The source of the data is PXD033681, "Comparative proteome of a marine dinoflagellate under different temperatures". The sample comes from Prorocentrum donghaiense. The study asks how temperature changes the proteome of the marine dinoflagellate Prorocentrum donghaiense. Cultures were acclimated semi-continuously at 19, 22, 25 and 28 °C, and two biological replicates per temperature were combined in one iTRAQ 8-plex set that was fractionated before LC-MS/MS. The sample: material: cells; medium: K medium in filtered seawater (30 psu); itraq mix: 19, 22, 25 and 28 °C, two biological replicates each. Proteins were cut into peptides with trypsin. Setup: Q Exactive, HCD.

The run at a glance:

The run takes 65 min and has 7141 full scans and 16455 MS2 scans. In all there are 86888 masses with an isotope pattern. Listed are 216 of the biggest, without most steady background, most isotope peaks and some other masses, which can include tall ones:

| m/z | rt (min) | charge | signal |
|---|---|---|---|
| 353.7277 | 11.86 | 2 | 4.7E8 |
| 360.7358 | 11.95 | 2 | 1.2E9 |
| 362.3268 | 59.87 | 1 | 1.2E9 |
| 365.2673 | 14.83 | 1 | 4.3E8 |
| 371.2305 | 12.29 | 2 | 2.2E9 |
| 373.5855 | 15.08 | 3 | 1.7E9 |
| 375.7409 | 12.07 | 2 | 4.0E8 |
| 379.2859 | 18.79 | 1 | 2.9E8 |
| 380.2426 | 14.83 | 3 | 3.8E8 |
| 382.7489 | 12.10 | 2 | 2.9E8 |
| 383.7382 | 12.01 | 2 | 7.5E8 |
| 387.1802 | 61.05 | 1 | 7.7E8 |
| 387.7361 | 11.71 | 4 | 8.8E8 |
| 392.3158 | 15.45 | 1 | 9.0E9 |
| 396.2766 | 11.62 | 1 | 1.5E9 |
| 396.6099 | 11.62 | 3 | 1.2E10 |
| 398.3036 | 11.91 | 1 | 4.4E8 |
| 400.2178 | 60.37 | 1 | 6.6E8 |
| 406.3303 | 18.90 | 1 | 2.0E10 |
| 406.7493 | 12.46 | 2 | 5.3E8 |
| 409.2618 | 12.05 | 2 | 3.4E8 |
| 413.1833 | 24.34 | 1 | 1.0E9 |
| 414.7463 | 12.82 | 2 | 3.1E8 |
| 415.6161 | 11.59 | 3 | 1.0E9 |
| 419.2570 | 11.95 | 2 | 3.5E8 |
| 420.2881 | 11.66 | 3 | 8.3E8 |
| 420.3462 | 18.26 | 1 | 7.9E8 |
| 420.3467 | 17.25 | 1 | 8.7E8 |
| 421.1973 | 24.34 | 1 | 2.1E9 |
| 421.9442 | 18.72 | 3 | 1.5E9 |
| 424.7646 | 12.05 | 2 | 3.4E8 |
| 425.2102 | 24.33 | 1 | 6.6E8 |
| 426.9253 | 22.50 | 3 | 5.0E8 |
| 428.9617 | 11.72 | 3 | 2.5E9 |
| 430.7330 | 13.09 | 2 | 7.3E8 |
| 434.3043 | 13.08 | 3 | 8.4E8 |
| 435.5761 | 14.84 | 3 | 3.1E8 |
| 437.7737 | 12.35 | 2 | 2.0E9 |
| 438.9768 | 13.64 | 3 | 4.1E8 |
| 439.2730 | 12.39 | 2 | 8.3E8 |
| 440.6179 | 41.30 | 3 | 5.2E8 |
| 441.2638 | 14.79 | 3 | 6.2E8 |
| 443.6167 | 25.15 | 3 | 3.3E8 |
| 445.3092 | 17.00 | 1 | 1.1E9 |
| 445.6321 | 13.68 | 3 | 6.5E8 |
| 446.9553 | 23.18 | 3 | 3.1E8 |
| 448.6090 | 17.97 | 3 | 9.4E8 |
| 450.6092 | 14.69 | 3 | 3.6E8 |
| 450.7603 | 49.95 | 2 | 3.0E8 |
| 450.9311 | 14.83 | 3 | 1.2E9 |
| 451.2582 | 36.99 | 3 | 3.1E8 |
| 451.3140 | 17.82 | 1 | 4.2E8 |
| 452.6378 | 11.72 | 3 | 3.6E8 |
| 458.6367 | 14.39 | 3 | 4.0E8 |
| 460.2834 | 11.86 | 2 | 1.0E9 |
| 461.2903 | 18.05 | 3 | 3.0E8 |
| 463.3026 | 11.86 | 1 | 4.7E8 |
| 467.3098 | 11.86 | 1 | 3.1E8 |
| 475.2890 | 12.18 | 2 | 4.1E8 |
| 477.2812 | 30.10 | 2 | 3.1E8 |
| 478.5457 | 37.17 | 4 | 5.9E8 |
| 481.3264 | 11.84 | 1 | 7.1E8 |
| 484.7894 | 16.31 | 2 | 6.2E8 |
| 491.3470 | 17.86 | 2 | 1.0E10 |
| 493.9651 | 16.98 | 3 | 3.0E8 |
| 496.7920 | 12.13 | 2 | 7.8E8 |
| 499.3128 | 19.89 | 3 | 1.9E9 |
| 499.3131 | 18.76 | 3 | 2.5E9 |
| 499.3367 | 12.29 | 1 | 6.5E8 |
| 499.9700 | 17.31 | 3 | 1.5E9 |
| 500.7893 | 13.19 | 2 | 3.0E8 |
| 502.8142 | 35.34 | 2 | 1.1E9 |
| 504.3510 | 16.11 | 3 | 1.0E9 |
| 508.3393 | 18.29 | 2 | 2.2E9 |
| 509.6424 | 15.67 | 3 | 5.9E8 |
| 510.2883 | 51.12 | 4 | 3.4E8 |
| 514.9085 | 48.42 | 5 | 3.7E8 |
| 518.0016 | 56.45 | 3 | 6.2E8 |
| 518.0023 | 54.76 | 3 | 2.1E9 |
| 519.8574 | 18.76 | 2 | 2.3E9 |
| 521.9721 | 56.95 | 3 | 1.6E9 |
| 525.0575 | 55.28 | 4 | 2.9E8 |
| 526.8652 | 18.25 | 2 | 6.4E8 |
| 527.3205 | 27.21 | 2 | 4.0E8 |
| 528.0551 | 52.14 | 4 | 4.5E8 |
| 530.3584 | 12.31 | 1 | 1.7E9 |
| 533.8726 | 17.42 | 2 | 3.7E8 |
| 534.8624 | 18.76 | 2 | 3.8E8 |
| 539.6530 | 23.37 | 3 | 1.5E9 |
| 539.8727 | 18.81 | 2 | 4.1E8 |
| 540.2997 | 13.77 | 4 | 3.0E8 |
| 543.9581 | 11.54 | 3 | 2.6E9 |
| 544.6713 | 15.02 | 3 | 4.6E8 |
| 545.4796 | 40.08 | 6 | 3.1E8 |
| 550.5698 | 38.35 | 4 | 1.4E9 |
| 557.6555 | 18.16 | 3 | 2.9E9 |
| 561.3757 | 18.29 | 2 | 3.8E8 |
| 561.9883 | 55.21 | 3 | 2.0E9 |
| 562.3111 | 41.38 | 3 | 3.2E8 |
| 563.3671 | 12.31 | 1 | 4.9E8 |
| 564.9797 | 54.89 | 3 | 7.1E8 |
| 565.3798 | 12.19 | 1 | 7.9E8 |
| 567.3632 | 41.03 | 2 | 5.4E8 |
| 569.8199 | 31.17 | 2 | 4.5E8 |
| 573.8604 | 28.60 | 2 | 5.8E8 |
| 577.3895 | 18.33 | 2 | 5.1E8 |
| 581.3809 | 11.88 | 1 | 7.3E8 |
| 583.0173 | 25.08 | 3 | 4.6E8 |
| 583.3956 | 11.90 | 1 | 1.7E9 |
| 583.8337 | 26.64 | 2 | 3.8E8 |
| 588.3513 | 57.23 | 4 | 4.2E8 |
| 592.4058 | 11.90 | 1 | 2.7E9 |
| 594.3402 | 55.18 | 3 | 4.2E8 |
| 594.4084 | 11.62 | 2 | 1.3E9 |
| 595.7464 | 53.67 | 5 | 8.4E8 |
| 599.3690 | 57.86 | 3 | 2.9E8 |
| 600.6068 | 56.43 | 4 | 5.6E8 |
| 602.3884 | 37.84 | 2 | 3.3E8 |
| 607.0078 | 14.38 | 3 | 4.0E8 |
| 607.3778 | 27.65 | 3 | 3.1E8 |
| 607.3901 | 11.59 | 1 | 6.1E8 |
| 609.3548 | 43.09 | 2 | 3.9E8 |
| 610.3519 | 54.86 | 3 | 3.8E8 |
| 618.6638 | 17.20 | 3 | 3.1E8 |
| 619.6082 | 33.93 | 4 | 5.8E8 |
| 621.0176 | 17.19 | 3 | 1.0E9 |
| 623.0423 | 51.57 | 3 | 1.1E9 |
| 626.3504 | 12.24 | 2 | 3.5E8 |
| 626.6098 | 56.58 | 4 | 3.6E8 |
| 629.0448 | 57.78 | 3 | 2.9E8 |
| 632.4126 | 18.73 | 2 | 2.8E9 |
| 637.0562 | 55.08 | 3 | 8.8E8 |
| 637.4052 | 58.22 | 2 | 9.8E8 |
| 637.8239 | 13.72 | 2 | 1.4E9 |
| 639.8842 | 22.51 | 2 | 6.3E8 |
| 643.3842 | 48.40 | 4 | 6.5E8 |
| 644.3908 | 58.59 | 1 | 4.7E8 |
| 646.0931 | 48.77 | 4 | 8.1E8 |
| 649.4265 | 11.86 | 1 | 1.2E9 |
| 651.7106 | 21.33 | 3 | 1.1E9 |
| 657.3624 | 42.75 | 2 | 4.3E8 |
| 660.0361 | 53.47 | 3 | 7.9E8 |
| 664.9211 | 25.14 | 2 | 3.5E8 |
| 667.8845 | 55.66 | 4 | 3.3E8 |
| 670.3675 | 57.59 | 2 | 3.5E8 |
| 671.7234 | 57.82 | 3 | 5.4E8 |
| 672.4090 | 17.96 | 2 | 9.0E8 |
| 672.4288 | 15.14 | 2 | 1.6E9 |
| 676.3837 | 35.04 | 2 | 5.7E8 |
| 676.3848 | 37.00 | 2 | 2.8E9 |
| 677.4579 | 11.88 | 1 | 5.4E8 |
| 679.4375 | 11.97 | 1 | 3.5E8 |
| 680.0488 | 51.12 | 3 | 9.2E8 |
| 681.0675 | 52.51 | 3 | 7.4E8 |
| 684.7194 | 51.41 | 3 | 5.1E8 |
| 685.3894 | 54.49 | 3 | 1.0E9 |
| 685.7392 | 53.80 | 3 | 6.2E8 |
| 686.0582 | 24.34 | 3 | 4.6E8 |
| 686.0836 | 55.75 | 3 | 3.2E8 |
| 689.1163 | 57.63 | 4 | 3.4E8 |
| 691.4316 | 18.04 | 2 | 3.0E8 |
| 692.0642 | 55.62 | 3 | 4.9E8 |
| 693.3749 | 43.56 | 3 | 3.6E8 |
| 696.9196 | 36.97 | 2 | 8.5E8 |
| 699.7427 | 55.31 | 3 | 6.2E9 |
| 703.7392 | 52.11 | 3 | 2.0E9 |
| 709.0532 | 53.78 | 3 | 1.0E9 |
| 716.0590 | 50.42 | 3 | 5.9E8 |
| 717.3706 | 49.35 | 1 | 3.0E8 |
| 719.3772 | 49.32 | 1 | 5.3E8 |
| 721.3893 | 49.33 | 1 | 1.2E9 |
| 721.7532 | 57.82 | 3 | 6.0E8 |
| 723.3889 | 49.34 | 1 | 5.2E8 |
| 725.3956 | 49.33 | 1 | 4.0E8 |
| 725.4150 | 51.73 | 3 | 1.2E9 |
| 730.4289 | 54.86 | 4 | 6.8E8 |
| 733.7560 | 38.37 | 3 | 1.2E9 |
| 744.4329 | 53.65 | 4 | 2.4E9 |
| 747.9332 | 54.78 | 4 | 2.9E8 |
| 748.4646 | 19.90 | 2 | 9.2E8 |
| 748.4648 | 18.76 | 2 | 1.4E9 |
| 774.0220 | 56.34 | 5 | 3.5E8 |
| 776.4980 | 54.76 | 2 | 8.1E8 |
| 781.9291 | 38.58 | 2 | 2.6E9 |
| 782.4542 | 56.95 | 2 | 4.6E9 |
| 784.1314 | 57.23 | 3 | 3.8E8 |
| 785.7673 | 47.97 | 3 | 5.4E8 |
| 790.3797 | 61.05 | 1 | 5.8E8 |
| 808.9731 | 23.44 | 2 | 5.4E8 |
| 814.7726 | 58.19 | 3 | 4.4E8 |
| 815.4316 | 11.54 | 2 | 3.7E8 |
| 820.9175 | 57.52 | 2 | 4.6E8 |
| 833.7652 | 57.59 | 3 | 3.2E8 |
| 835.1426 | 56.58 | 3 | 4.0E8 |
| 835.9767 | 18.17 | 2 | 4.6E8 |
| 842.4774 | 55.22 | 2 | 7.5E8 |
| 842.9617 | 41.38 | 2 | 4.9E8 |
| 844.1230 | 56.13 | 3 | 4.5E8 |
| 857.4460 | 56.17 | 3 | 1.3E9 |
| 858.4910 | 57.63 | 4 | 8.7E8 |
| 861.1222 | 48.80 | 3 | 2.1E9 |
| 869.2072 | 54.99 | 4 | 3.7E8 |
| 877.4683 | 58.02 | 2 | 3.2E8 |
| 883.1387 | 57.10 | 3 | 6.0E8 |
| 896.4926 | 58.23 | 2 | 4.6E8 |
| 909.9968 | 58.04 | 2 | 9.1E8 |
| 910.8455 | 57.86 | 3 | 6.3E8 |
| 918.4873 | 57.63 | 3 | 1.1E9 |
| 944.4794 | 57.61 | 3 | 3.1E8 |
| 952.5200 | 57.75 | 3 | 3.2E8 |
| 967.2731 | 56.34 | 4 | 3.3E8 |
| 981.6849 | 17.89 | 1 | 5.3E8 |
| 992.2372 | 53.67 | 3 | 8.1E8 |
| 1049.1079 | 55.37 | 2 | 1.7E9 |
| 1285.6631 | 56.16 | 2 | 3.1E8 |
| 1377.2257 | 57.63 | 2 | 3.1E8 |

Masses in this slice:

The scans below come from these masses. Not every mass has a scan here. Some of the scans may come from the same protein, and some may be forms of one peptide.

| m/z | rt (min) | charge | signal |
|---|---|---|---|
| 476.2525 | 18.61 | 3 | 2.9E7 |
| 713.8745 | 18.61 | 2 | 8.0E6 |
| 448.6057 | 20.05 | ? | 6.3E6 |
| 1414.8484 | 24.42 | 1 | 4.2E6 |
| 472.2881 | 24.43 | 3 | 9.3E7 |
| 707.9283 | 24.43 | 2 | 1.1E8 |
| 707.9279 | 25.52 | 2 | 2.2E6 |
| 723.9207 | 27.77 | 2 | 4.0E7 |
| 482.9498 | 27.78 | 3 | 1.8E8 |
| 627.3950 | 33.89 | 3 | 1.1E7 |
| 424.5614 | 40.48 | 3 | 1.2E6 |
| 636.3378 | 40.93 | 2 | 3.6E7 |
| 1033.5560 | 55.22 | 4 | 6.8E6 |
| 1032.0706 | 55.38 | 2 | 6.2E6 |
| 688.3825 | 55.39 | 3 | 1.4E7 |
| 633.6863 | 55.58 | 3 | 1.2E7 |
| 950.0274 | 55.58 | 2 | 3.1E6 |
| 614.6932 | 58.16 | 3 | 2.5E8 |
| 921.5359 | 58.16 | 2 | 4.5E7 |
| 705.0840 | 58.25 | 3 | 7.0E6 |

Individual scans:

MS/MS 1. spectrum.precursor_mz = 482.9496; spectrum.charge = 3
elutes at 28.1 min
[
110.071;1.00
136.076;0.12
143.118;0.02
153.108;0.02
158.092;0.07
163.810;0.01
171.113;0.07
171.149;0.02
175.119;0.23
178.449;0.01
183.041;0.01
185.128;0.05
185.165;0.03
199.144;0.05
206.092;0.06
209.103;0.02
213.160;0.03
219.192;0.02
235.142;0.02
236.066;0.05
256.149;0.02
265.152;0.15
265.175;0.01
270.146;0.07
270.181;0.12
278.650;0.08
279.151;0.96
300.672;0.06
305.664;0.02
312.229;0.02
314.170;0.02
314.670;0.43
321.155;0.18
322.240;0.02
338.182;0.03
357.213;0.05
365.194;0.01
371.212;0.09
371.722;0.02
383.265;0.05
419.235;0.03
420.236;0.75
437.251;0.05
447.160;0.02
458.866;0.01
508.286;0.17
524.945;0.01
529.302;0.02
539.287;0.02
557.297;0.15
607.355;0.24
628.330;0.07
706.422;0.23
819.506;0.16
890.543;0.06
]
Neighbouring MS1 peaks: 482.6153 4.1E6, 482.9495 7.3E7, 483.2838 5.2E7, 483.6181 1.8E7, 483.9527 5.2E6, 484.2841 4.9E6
Candidates, best first:
1. (itraq8)-DHALVVAVYR - 0.99
Protein: rRNA 2'-O-methyltransferase fibrillarin (PCOR1329_LOCUS78496, A0ABN9XSI9, Prorocentrum cordatum)
Peaks accounted for:
- imm. H, 110.071
- b2++, 279.151
- b1, 420.236
- b3++, 314.670
- y5, 607.355
- y6, 706.422
- y1, 175.119
- y2-NH3, 321.155
- y4, 508.286
- y7, 819.506
- b2, 557.297
- imm. Y, 136.076
- internal VVA, 270.181
- b4++, 371.212
- y1-NH3, 158.092
- internal VA, 171.113
- b3, 628.330
- b2-H2O++, 270.146
- y8, 890.543
- internal AL, 185.128
- y3, 437.251
- internal ALVV, 383.265
- internal VV, 199.144
- internal LV-CO, 185.165
- internal LV, 213.160
- y2, 338.182
- internal HA, 209.103
- a2, 529.302
- b3-H2O++, 305.664
- b2-H2O, 539.287
- internal VA-CO, 143.118
- internal LVV, 312.229
- internal VV-CO, 171.149

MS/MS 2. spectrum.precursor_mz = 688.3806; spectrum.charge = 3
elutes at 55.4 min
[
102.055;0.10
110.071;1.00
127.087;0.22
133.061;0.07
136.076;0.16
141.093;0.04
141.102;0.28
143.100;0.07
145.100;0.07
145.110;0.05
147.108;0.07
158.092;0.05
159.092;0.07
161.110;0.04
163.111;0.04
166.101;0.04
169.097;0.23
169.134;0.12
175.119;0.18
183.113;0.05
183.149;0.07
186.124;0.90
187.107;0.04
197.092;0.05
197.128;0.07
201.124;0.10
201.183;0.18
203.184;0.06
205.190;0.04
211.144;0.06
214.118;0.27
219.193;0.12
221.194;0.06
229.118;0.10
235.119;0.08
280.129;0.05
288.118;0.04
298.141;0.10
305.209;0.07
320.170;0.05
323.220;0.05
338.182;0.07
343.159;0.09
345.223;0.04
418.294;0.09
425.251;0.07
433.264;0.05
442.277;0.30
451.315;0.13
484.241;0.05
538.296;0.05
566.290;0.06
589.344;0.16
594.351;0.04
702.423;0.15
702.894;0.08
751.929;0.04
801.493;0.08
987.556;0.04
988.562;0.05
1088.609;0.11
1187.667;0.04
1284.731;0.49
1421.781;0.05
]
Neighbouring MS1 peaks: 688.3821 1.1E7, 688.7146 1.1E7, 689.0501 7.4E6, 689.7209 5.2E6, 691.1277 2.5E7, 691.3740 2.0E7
Candidates, best first:
1. NVEVSIHPVTGEVLFPLGR - 0.99
Protein: Sidoreflexin (PCOR1329_LOCUS58042, A0ABN9VII3, Prorocentrum cordatum)
Peaks accounted for:
- imm. H, 110.071
- a2, 186.124
- y12, 1284.731
- y4, 442.277
- b2, 214.118
- internal VS-H2O, 169.097
- y1, 175.119
- y5, 589.344
- y6, 702.423
- internal PV-CO, 169.134
- y10, 1088.609
- imm. E, 102.055
- internal SI, 201.124
- internal VE, 229.118
- b3, 343.159
- y7, 801.493
- internal HP, 235.119
- y13-NH3++, 702.894
- internal PV, 197.128
- y4-NH3, 425.251
- internal SIH, 338.182
- internal PL-CO, 183.149
- internal PL, 211.144
- y1-NH3, 158.092
- b2-NH3, 197.092
- internal SIH-H2O, 320.170
- internal PVTGE, 484.241
- y13, 1421.781
- y9 13C, 988.562
- internal SI-H2O, 183.113
- y9, 987.556
- internal TGE, 288.118
- internal VS, 187.107
- y11, 1187.667
- y11++, 594.351
- y3, 345.223

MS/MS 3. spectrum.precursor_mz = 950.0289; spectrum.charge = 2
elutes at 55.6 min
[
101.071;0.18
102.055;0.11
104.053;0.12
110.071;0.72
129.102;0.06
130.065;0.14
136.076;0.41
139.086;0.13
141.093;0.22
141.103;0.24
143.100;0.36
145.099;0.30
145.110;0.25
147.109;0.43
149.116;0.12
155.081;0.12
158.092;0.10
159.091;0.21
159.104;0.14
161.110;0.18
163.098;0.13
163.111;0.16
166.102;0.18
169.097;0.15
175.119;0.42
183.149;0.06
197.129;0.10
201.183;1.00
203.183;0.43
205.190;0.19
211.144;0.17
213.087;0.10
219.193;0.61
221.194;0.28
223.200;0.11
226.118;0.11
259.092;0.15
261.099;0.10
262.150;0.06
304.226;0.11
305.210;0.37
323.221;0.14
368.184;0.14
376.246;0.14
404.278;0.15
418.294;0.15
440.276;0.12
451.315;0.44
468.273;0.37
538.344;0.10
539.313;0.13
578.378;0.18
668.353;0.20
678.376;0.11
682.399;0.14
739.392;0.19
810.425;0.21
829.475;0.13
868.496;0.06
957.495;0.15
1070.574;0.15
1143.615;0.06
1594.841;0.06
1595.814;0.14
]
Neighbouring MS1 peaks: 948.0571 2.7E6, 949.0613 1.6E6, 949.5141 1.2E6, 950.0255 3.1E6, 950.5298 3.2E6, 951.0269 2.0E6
Candidates, best first:
1. (itraq8)-YAEAAFLFGSSK(itraq8) - 0.99
Protein: Uncharacterized protein (PCOR1329_LOCUS79607, A0ABN9XUZ9, Prorocentrum cordatum)
Peaks accounted for:
- y1, 451.315
- imm. Y, 136.076
- b1, 468.273
- whole tag, 305.210
- b5, 810.425
- b3, 668.353
- b4, 739.392
- b7, 1070.574
- b6, 957.495
- y4, 682.399
- b2, 539.313
- y5, 829.475
- a1, 440.276
- imm. E, 102.055
- y2, 538.344
- y8-NH3, 1143.615

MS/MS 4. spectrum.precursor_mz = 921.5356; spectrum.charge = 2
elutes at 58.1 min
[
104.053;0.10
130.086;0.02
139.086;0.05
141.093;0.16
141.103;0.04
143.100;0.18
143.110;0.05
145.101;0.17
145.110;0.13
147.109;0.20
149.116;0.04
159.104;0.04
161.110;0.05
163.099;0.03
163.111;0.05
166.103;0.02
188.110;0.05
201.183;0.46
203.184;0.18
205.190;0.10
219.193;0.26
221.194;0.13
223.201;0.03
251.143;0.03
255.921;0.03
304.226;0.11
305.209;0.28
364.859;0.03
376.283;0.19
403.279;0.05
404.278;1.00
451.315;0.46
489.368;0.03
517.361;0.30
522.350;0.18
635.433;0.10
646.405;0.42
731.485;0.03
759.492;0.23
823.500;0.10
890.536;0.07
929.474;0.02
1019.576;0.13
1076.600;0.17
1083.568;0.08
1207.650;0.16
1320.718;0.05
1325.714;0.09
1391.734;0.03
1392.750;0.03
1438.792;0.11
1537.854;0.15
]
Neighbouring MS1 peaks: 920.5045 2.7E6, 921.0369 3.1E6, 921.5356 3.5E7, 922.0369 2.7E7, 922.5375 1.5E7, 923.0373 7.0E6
Candidates, best first:
1. (itraq8)-VIELMEGMLAK(itraq8) - 0.99
Protein: Uncharacterized protein (PCOR1329_LOCUS57877, A0ABN9VGQ2, Prorocentrum cordatum)
Peaks accounted for:
- b1, 404.278
- y1, 451.315
- b3, 646.405
- b2, 517.361
- whole tag, 305.209
- b4, 759.492
- a1, 376.283
- y2, 522.350
- b7, 1076.600
- b8, 1207.650
- b6, 1019.576
- y10, 1438.792
- y3, 635.433
- y5, 823.500
- imm. M, 104.053
- y9, 1325.714
- y7, 1083.568
- b5, 890.536
- b9, 1320.718
- a2, 489.368
- b10, 1391.734

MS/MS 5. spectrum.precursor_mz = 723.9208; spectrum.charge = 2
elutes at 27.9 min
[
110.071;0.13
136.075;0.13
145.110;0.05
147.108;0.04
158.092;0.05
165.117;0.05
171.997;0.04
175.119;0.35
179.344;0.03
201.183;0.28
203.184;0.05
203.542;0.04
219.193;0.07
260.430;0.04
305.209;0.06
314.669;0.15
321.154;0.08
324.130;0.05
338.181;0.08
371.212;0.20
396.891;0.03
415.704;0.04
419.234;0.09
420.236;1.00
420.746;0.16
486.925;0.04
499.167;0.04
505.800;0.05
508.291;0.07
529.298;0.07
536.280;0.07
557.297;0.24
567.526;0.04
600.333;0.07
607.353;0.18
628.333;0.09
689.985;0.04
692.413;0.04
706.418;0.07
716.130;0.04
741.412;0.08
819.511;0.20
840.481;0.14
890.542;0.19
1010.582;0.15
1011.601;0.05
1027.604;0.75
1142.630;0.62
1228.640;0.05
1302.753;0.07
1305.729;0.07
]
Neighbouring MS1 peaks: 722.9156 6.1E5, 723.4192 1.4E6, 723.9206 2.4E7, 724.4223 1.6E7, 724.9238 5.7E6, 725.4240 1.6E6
Same neutral mass as scan 1, in a different charge state and at about the same time. Shared peaks include scan 1's b3, y1, y2, y4, y5, y6, y7 and y8.
Candidates, best first:
1. (itraq8)-DHALVVAVYR - 0.99
Protein: rRNA 2'-O-methyltransferase fibrillarin (PCOR1329_LOCUS78496, A0ABN9XSI9, Prorocentrum cordatum)
Peaks accounted for:
- b1, 420.236
- y9, 1027.604
- y1, 175.119
- b2, 557.297
- y7, 819.511
- y8, 890.542
- y5, 607.353
- b5++, 420.746
- b7, 1010.582
- b5, 840.481
- imm. H, 110.071
- imm. Y, 136.075
- b3, 628.333
- b4, 741.412
- y2-NH3, 321.154
- y2, 338.181
- a3, 600.333
- a2, 529.298
- y4, 508.291
- y6, 706.418
- whole tag, 305.209
- y1-NH3, 158.092
- b7++, 505.800

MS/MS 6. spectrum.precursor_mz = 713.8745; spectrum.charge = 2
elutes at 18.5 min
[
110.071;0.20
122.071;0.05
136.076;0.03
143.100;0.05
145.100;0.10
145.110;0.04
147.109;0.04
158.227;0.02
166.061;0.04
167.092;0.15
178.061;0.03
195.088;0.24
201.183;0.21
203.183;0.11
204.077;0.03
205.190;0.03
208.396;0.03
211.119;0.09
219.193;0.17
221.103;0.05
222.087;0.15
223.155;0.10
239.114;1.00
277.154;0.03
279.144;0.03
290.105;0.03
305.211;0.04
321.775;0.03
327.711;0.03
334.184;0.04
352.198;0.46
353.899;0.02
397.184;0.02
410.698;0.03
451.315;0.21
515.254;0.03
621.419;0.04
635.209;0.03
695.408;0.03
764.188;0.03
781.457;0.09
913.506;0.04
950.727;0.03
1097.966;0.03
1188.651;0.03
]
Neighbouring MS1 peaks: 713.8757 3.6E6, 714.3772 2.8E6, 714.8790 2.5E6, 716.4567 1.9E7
Candidates, best first:
1. THIYMC(cam)GLK(itraq8) - 0.99
Protein: ferredoxin--NADP(+) reductase (PCOR1329_LOCUS22335, A0ABN9RNN4, Prorocentrum cordatum)
Peaks accounted for:
- b2, 239.114
- b3, 352.198
- y1, 451.315
- imm. H, 110.071
- a2, 211.119
- y4, 781.457
- b2-H2O, 221.103
- whole tag, 305.211
- y3, 621.419
- b3-H2O, 334.184
- b4, 515.254
- internal IY, 277.154
- y7, 1188.651
- imm. Y, 136.076

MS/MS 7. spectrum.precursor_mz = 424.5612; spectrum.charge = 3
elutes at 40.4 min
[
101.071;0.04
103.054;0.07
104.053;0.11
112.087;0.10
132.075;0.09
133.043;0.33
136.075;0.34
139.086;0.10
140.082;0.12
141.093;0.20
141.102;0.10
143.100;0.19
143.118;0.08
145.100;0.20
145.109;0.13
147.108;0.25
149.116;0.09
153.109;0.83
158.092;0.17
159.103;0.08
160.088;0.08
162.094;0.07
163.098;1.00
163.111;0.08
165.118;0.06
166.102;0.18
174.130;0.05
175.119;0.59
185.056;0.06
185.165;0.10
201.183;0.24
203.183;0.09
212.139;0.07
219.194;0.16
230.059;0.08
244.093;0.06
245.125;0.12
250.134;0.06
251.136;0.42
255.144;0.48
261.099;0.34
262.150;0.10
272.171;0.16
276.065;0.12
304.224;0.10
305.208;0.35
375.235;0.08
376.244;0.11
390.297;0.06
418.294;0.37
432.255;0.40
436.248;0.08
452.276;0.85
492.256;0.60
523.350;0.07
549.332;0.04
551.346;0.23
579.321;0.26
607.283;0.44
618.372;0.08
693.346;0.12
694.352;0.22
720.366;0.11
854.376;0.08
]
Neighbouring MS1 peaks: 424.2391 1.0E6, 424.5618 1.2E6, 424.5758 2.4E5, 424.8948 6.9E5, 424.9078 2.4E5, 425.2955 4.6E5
Candidates, best first:
1. (itraq8)-IC(cam)DFGLSR - 0.99
Protein: Protein kinase domain-containing protein (PCOR1329_LOCUS61280, A0ABN9VX97, Prorocentrum cordatum)
Peaks accounted for:
- y1, 175.119
- y4, 432.255
- b1, 418.294
- imm. C(cam), 133.043
- y5, 579.321
- y6, 694.352
- y1-NH3, 158.092
- y2-NH3, 245.125
- b3, 693.346
- imm. R-NH3, 112.087
- y2, 262.150
- y3, 375.235
- y7, 854.376
- a1, 390.297

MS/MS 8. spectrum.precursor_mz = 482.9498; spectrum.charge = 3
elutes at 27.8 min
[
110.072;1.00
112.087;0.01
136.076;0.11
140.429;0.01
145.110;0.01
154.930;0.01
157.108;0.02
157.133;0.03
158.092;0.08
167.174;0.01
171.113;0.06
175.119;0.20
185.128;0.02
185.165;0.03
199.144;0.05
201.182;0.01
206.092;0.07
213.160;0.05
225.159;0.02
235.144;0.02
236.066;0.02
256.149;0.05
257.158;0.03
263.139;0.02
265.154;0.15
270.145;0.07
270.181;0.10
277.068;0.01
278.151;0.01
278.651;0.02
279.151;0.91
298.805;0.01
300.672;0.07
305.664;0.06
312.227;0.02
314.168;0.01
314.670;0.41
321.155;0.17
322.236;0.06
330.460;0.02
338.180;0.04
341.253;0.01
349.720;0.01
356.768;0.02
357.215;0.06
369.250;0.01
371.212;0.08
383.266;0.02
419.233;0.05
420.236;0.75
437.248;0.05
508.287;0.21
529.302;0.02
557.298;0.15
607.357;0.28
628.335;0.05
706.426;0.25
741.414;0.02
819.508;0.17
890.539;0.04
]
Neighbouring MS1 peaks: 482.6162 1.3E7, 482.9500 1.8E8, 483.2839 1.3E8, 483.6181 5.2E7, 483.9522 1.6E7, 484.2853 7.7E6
The same neutral mass as scan 5, in a different charge state and at about the same time. The peaks in common include that scan's b4, y1, y2, y4, y5, y6, y7 and y8.
Candidates, best first:
1. (itraq8)-DHALVVAVYR - 0.99
Protein: rRNA 2'-O-methyltransferase fibrillarin (PCOR1329_LOCUS78496, A0ABN9XSI9, Prorocentrum cordatum)
Peaks accounted for:
- imm. H, 110.072
- b2++, 279.151
- b1, 420.236
- b3++, 314.670
- y5, 607.357
- y6, 706.426
- y4, 508.287
- y1, 175.119
- y2-NH3, 321.155
- y7, 819.508
- b2, 557.298
- imm. Y, 136.076
- internal VVA, 270.181
- y1-NH3, 158.092
- b4++, 371.212
- b2-H2O++, 270.145
- internal VA, 171.113
- b3-H2O++, 305.664
- internal VV, 199.144
- b3, 628.335
- internal LV, 213.160
- y3, 437.248
- y8, 890.539
- y2, 338.180
- internal AL-CO, 157.133
- internal LV-CO, 185.165
- a2, 529.302
- internal AL, 185.128
- internal ALVV, 383.266
- b4, 741.414
- internal LVV, 312.227
- y1-H2O, 157.108
- internal VY-CO, 235.144
- internal VY, 263.139
- imm. R-NH3, 112.087
- internal VVAV, 369.250

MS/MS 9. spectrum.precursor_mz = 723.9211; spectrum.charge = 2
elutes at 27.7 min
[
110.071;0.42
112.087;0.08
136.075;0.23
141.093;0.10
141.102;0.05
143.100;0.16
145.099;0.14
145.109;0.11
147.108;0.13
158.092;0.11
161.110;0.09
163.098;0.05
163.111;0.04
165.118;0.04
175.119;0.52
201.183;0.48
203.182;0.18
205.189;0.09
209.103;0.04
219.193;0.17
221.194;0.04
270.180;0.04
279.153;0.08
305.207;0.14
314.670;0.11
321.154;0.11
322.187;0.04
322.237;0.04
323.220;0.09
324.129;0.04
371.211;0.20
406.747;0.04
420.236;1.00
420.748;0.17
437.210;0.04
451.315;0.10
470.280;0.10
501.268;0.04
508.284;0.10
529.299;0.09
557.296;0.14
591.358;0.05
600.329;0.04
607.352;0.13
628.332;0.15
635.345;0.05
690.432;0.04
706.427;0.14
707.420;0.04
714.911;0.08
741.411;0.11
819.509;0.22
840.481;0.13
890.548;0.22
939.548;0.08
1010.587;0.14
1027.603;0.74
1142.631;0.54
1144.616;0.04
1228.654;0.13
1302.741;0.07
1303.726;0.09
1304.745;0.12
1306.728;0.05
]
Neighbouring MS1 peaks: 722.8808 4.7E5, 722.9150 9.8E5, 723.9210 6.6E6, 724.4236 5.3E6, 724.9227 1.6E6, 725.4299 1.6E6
The same neutral mass as scan 8, at another charge and at about the same time. The peaks in common include scan 8's b3, b4, y1, y4, y5, y6, y7 and y8.
Candidates, best first:
1. (itraq8)-DHALVVAVYR - 0.99
Protein: rRNA 2'-O-methyltransferase fibrillarin (PCOR1329_LOCUS78496, A0ABN9XSI9, Prorocentrum cordatum)
Peaks accounted for:
- b1, 420.236
- y9, 1027.603
- y1, 175.119
- imm. H, 110.071
- imm. Y, 136.075
- y7, 819.509
- y8, 890.548
- b5++, 420.748
- b3, 628.332
- b2, 557.296
- y6, 706.427
- b7, 1010.587
- y5, 607.352
- b5, 840.481
- y1-NH3, 158.092
- y2-NH3, 321.154
- b4, 741.411
- b6++, 470.280
- y4, 508.284
- a2, 529.299
- imm. R-NH3, 112.087
- b6, 939.548
- precursor-H2O++, 714.911
- internal HA, 209.103
- internal HAL, 322.187
- internal VVA, 270.180
- a3, 600.329

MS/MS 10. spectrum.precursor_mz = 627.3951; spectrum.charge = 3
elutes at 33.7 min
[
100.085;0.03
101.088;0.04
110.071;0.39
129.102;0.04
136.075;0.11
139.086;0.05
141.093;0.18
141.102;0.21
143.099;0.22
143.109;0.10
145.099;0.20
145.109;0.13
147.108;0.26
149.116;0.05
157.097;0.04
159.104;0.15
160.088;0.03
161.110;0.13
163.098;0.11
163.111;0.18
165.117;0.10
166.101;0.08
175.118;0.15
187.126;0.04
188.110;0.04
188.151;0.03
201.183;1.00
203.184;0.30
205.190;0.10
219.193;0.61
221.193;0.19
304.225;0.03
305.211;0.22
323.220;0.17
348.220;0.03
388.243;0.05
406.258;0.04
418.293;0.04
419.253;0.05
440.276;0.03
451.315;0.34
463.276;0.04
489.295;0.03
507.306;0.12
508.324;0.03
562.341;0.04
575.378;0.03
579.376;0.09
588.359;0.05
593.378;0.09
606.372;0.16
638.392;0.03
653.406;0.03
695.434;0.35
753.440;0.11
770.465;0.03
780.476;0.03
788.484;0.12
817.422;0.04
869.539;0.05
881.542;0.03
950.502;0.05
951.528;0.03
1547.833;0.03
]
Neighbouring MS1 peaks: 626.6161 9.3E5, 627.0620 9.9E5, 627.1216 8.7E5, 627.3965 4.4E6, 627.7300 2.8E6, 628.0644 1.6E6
Candidates, best first:
1. (itraq8)-TTVFK(itraq8)PFK(itraq8) - 0.80
Protein: RNA helicase (PCOR1329_LOCUS67381, A0ABN9WHE3, Prorocentrum cordatum), if the peptide is right
Peaks accounted for:
- y3, 695.434
- y1, 451.315
- whole tag, 305.211
- b3, 606.372
- b2, 507.306
- b4, 753.440
- b5++, 593.378
- b3-H2O, 588.359
- b1, 406.258
- y3++, 348.220
- b2-H2O, 489.295

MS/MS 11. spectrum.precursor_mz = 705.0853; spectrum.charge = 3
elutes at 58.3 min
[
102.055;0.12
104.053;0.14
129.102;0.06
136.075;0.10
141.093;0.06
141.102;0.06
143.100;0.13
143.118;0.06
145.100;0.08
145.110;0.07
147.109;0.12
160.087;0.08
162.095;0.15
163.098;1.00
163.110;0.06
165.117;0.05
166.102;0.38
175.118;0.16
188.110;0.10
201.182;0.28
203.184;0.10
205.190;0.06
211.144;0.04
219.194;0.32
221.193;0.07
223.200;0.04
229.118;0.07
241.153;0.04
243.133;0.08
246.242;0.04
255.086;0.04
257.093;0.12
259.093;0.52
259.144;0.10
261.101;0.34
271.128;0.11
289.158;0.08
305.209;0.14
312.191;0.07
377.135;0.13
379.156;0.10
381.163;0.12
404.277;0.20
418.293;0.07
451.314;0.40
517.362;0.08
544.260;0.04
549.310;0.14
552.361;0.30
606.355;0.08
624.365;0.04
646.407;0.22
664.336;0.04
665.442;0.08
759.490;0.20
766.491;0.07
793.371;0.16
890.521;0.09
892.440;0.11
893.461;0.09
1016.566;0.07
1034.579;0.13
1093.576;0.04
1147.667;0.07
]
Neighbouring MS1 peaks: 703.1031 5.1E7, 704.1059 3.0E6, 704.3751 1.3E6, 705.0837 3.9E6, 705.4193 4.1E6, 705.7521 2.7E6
Candidates, best first:
1. (itraq8)-VLELMSGLEATITK(itraq8) - 0.99
Protein: WW domain-containing protein (PCOR1329_LOCUS79673, A0ABN9XTH4, Prorocentrum cordatum)
Peaks accounted for:
- y1, 451.314
- y2, 552.361
- b3, 646.407
- b4, 759.490
- b1, 404.277
- imm. M, 104.053
- whole tag, 305.209
- b7, 1034.579
- imm. E, 102.055
- b5, 890.521
- y3, 665.442
- b2, 517.362
- b7-H2O, 1016.566
- y4, 766.491
- b8, 1147.667

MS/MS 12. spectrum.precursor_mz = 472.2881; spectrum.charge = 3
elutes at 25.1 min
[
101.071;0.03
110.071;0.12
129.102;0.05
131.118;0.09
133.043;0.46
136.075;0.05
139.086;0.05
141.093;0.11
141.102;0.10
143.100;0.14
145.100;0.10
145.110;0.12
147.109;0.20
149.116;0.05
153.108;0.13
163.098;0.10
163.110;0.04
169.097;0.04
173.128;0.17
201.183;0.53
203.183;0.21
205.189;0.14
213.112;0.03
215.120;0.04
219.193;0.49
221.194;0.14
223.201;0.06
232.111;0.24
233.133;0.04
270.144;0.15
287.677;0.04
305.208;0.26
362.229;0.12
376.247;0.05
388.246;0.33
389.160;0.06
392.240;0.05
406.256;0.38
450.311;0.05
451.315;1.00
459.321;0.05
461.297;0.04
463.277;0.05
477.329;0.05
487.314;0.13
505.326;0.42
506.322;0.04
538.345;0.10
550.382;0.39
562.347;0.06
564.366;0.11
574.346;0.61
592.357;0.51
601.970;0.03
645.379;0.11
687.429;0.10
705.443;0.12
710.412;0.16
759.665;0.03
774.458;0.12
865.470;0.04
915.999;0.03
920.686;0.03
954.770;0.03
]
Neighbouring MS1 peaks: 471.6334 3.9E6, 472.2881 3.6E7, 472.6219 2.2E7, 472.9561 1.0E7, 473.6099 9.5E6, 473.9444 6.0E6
Candidates, best first:
1. (itraq8)-TVSLC(cam)VK(itraq8) - 0.98
Protein: ferredoxin--NADP(+) reductase (PCOR1329_LOCUS22335, A0ABN9RNN4, Prorocentrum cordatum)
Peaks accounted for:
- y1, 451.315
- b3-H2O, 574.346
- b3, 592.357
- imm. C(cam), 133.043
- b2, 505.326
- y2, 550.382
- b1, 406.256
- whole tag, 305.208
- y3, 710.412
- b2-H2O, 487.314
- b4, 705.443
- a3, 564.366
- b4-H2O, 687.429
- a2, 477.329
- b5, 865.470

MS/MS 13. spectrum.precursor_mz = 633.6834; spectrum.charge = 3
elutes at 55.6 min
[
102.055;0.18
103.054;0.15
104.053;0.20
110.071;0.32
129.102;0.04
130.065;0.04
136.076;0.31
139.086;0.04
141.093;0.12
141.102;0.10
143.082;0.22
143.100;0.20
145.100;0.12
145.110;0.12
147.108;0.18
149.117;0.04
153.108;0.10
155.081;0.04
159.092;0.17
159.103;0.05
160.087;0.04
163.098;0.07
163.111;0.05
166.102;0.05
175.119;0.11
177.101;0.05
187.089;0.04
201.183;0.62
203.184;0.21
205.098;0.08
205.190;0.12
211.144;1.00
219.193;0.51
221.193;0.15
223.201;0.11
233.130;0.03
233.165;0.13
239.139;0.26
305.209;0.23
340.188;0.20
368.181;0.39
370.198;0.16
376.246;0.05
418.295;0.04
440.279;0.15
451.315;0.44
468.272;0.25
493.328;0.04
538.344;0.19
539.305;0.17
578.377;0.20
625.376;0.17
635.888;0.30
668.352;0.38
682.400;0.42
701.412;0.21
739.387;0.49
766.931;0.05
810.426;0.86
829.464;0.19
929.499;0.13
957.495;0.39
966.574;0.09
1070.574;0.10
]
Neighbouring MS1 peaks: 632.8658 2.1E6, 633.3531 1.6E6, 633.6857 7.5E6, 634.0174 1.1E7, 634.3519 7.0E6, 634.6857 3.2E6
Same neutral mass as scan 3, in a different charge state and at about the same time. Shared peaks include that scan's b4, b5, b6, b7, y1, y2, y4 and y5.
Candidates, best first:
1. (itraq8)-YAEAAFLFGSSK(itraq8) - 0.99
Protein: Uncharacterized protein (PCOR1329_LOCUS79607, A0ABN9XUZ9, Prorocentrum cordatum)
Peaks accounted for:
- b5, 810.426
- b4, 739.387
- y1, 451.315
- y4, 682.400
- b6, 957.495
- b3, 668.352
- imm. Y, 136.076
- b1, 468.272
- whole tag, 305.209
- y2, 538.344
- y5, 829.464
- imm. E, 102.055
- y3, 625.376
- b2, 539.305
- a1, 440.279
- a6, 929.499
- b7, 1070.574

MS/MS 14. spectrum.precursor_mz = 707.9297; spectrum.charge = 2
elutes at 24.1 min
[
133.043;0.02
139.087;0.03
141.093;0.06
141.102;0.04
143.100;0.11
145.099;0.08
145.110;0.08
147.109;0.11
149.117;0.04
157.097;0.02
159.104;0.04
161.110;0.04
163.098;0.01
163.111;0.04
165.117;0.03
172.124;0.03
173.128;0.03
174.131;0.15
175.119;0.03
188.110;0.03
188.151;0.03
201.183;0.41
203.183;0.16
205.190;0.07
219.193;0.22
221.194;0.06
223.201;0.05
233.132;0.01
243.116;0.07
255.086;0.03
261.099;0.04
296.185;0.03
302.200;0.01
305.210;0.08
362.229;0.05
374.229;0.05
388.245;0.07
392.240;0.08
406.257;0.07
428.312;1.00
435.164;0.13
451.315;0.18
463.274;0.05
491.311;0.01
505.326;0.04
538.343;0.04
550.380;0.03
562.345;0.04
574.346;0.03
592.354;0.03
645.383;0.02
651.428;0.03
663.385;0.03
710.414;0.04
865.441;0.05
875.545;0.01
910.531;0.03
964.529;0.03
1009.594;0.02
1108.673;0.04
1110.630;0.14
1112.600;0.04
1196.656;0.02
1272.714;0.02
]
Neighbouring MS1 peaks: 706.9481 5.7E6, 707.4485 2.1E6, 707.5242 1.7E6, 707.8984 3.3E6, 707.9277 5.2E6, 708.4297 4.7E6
The same neutral mass as scan 12, at another charge. Shared peaks include scan 12's b1, b2, b3, y1, y2 and y3.
Candidates, best first:
1. (itraq8)-TVSLC(cam)VK(itraq8) - 0.90
Protein: ferredoxin--NADP(+) reductase (PCOR1329_LOCUS22335, A0ABN9RNN4, Prorocentrum cordatum)
Peaks accounted for:
- y1, 451.315
- whole tag, 305.210
- b1, 406.257
- b2, 505.326
- y3, 710.414
- b6, 964.529
- b3-H2O, 574.346
- y5, 910.531
- b3, 592.354
- y2, 550.380
- imm. C(cam), 133.043
- y6, 1009.594

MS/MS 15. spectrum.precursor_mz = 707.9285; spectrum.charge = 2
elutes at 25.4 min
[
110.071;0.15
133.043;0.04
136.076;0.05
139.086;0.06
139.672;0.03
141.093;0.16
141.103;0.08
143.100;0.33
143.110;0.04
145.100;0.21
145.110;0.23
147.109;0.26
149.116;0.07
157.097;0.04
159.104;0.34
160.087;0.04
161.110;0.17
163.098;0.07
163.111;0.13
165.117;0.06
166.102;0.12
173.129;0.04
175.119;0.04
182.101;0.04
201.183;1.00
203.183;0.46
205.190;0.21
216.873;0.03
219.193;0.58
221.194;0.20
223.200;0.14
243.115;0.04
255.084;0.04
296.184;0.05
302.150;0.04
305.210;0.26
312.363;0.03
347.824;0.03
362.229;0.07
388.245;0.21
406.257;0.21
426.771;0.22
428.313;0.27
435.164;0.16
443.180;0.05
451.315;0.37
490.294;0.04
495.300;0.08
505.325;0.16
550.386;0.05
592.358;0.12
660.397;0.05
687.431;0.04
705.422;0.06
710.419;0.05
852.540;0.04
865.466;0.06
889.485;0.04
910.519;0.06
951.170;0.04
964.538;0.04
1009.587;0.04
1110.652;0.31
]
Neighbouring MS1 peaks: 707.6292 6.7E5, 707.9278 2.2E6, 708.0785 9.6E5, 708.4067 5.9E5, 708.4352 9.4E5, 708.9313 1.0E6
The same neutral mass as scan 12, at another charge and at about the same time. The peaks in common include scan 12's b1, b2, b3, b5, y1, y2 and y3.
Candidates, best first:
1. (itraq8)-TVSLC(cam)VK(itraq8) - 0.90
Protein: ferredoxin--NADP(+) reductase (PCOR1329_LOCUS22335, A0ABN9RNN4, Prorocentrum cordatum)
Peaks accounted for:
- y1, 451.315
- whole tag, 305.210
- b1, 406.257
- b2, 505.325
- b3, 592.358
- b5, 865.466
- y5, 910.519
- y2, 550.386
- y3, 710.419
- y6, 1009.587
- b4-H2O, 687.431
- imm. C(cam), 133.043
- b6, 964.538

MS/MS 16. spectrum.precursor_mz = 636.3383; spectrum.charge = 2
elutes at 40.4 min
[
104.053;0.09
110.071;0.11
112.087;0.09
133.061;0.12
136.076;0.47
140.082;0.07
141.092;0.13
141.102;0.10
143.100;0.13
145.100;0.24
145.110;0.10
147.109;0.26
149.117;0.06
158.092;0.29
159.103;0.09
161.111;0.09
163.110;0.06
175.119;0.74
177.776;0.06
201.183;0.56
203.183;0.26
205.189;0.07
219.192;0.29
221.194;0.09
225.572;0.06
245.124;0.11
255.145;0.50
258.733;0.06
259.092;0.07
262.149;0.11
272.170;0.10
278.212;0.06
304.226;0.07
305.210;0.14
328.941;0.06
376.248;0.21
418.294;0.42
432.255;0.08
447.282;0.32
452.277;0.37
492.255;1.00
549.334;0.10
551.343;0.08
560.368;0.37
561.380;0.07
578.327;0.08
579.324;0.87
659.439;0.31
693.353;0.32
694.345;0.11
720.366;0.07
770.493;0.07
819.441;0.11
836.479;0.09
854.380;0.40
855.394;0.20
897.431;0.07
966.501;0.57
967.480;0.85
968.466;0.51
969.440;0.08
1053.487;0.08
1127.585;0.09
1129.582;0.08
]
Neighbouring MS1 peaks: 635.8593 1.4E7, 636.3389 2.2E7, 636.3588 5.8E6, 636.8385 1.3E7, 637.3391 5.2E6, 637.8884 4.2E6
Same neutral mass as scan 7, in a different charge state and at about the same time. Recurring here: that scan's b1, b3, y1, y2, y4, y5, y6 and y7.
Candidates, best first:
1. (itraq8)-IC(cam)DFGLSR - 0.99
Protein: Protein kinase domain-containing protein (PCOR1329_LOCUS61280, A0ABN9VX97, Prorocentrum cordatum)
Peaks accounted for:
- y5, 579.324
- y1, 175.119
- b1, 418.294
- y7, 854.380
- b3, 693.353
- y1-NH3, 158.092
- whole tag, 305.210
- y6, 694.345
- y2-NH3, 245.124
- y2, 262.149
- imm. R-NH3, 112.087
- y4, 432.255
- b2, 578.327
- b5, 897.431

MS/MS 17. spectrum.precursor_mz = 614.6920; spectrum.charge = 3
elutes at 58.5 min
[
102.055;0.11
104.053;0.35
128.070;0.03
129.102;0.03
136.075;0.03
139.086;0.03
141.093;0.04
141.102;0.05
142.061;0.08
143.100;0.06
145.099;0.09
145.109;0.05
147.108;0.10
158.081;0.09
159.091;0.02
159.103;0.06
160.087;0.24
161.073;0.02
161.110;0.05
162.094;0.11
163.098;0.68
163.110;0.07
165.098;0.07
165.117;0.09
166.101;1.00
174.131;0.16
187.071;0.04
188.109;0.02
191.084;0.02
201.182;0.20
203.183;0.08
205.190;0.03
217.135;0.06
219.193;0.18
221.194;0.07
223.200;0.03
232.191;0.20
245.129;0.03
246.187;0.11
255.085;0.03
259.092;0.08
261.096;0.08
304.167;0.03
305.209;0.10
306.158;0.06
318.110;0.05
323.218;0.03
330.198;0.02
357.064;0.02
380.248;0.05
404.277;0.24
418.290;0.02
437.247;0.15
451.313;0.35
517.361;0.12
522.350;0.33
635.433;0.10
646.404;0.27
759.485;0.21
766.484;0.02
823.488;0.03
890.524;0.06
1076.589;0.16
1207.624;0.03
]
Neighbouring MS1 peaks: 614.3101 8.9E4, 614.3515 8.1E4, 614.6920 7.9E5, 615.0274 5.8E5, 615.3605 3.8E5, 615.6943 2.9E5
Same neutral mass as scan 4, at another charge and at about the same time. The peaks in common include scan 4's b4, b5, b7, b8, y1, y2, y3 and y5.
Candidates, best first:
1. (itraq8)-VIELMEGMLAK(itraq8) - 0.99
Protein: Uncharacterized protein (PCOR1329_LOCUS57877, A0ABN9VGQ2, Prorocentrum cordatum)
Peaks accounted for:
- y1, 451.313
- imm. M, 104.053
- y2, 522.350
- b3, 646.404
- b1, 404.277
- b4, 759.485
- b7, 1076.589
- b2, 517.361
- imm. E, 102.055
- whole tag, 305.209
- y3, 635.433
- b5, 890.524
- internal MEG, 318.110
- b8, 1207.624
- y5, 823.488

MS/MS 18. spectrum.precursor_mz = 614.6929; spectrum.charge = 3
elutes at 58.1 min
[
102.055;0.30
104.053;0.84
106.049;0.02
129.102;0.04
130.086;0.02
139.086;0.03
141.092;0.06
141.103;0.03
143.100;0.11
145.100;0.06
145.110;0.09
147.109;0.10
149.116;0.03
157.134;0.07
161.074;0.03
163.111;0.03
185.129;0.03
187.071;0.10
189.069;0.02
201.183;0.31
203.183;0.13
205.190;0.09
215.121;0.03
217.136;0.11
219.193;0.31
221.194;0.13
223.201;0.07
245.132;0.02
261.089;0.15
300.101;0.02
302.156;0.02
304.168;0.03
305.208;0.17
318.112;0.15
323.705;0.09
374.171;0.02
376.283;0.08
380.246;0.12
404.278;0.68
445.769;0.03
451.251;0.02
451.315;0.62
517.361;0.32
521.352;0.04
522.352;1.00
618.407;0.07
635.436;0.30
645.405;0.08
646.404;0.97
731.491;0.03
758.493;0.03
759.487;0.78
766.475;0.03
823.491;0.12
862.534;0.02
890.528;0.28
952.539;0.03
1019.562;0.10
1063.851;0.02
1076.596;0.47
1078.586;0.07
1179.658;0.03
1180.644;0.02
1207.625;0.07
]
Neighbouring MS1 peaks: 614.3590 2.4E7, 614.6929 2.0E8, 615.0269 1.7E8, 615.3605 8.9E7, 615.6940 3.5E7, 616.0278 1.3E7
The same neutral mass as scan 4, in a different charge state and at about the same time. Shared peaks include that scan's b5, b6, b7, b8, y1, y2, y3 and y5.
Candidates, best first:
1. (itraq8)-VIELMEGMLAK(itraq8) - 0.99
Protein: Uncharacterized protein (PCOR1329_LOCUS57877, A0ABN9VGQ2, Prorocentrum cordatum)
Peaks accounted for:
- y2, 522.352
- b3, 646.404
- imm. M, 104.053
- b4, 759.487
- b1, 404.278
- y1, 451.315
- b7, 1076.596
- b2, 517.361
- y3, 635.436
- imm. E, 102.055
- b5, 890.528
- whole tag, 305.208
- internal MEG, 318.112
- internal ME, 261.089
- y5, 823.491
- internal LM-CO, 217.136
- b6, 1019.562
- internal EG, 187.071
- a1, 376.283
- internal LA-CO, 157.134
- a3, 618.407
- b8, 1207.625
- internal LA, 185.129
- y4, 766.475
- internal GM-CO, 161.074
- y6, 952.539
- a4, 731.491
- internal GM, 189.069
- a5, 862.534
- internal LM, 245.132
- internal MEG-H2O, 300.101
- internal ELM, 374.171

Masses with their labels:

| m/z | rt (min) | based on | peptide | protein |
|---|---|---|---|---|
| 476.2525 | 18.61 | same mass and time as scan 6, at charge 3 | THIYMC(cam)GLK(itraq8) | ferredoxin--NADP(+) reductase (A0ABN9RNN4) |
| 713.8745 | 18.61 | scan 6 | THIYMC(cam)GLK(itraq8) | ferredoxin--NADP(+) reductase (A0ABN9RNN4) |
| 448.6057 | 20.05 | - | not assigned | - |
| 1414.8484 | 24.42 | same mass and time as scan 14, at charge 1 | (itraq8)-TVSLC(cam)VK(itraq8) | ferredoxin--NADP(+) reductase (A0ABN9RNN4) |
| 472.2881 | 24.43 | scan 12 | (itraq8)-TVSLC(cam)VK(itraq8) | ferredoxin--NADP(+) reductase (A0ABN9RNN4) |
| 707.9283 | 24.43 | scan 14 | (itraq8)-TVSLC(cam)VK(itraq8) | ferredoxin--NADP(+) reductase (A0ABN9RNN4) |
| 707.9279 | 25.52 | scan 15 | (itraq8)-TVSLC(cam)VK(itraq8) | ferredoxin--NADP(+) reductase (A0ABN9RNN4) |
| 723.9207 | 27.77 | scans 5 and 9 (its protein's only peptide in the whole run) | (itraq8)-DHALVVAVYR | rRNA 2'-O-methyltransferase fibrillarin (A0ABN9XSI9) (rests on one peptide) |
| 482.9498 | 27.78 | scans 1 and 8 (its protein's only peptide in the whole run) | (itraq8)-DHALVVAVYR | rRNA 2'-O-methyltransferase fibrillarin (A0ABN9XSI9) (rests on one peptide) |
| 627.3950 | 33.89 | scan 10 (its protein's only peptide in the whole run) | (itraq8)-TTVFK(itraq8)PFK(itraq8) (uncertain) | RNA helicase (A0ABN9WHE3), if the peptide is right (rests on one peptide) |
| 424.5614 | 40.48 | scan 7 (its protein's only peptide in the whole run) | (itraq8)-IC(cam)DFGLSR | Protein kinase domain-containing protein (A0ABN9VX97) (rests on one peptide) |
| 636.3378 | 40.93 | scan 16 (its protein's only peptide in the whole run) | (itraq8)-IC(cam)DFGLSR | Protein kinase domain-containing protein (A0ABN9VX97) (rests on one peptide) |
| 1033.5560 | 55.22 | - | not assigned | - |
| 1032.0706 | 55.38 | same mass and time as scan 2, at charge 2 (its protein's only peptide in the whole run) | NVEVSIHPVTGEVLFPLGR | Sidoreflexin (A0ABN9VII3) (rests on one peptide) |
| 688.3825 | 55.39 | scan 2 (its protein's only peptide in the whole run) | NVEVSIHPVTGEVLFPLGR | Sidoreflexin (A0ABN9VII3) (rests on one peptide) |
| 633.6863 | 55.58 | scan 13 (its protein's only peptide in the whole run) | (itraq8)-YAEAAFLFGSSK(itraq8) | Uncharacterized protein (A0ABN9XUZ9) (rests on one peptide) |
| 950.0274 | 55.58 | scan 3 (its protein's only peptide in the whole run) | (itraq8)-YAEAAFLFGSSK(itraq8) | Uncharacterized protein (A0ABN9XUZ9) (rests on one peptide) |
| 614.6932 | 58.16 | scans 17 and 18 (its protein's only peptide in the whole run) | (itraq8)-VIELMEGMLAK(itraq8) | Uncharacterized protein (A0ABN9VGQ2) (rests on one peptide) |
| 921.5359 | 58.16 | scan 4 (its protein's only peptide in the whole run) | (itraq8)-VIELMEGMLAK(itraq8) | Uncharacterized protein (A0ABN9VGQ2) (rests on one peptide) |
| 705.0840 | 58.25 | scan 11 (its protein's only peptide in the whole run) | (itraq8)-VLELMSGLEATITK(itraq8) | WW domain-containing protein (A0ABN9XTH4) (rests on one peptide) |

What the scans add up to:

- Scans 6, 12, 14 and 15: 2 peptides of ferredoxin--NADP(+) reductase (PCOR1329_LOCUS22335, A0ABN9RNN4, Prorocentrum cordatum). These scans cover residues 206-212 and 393-401 of its 1612 residues.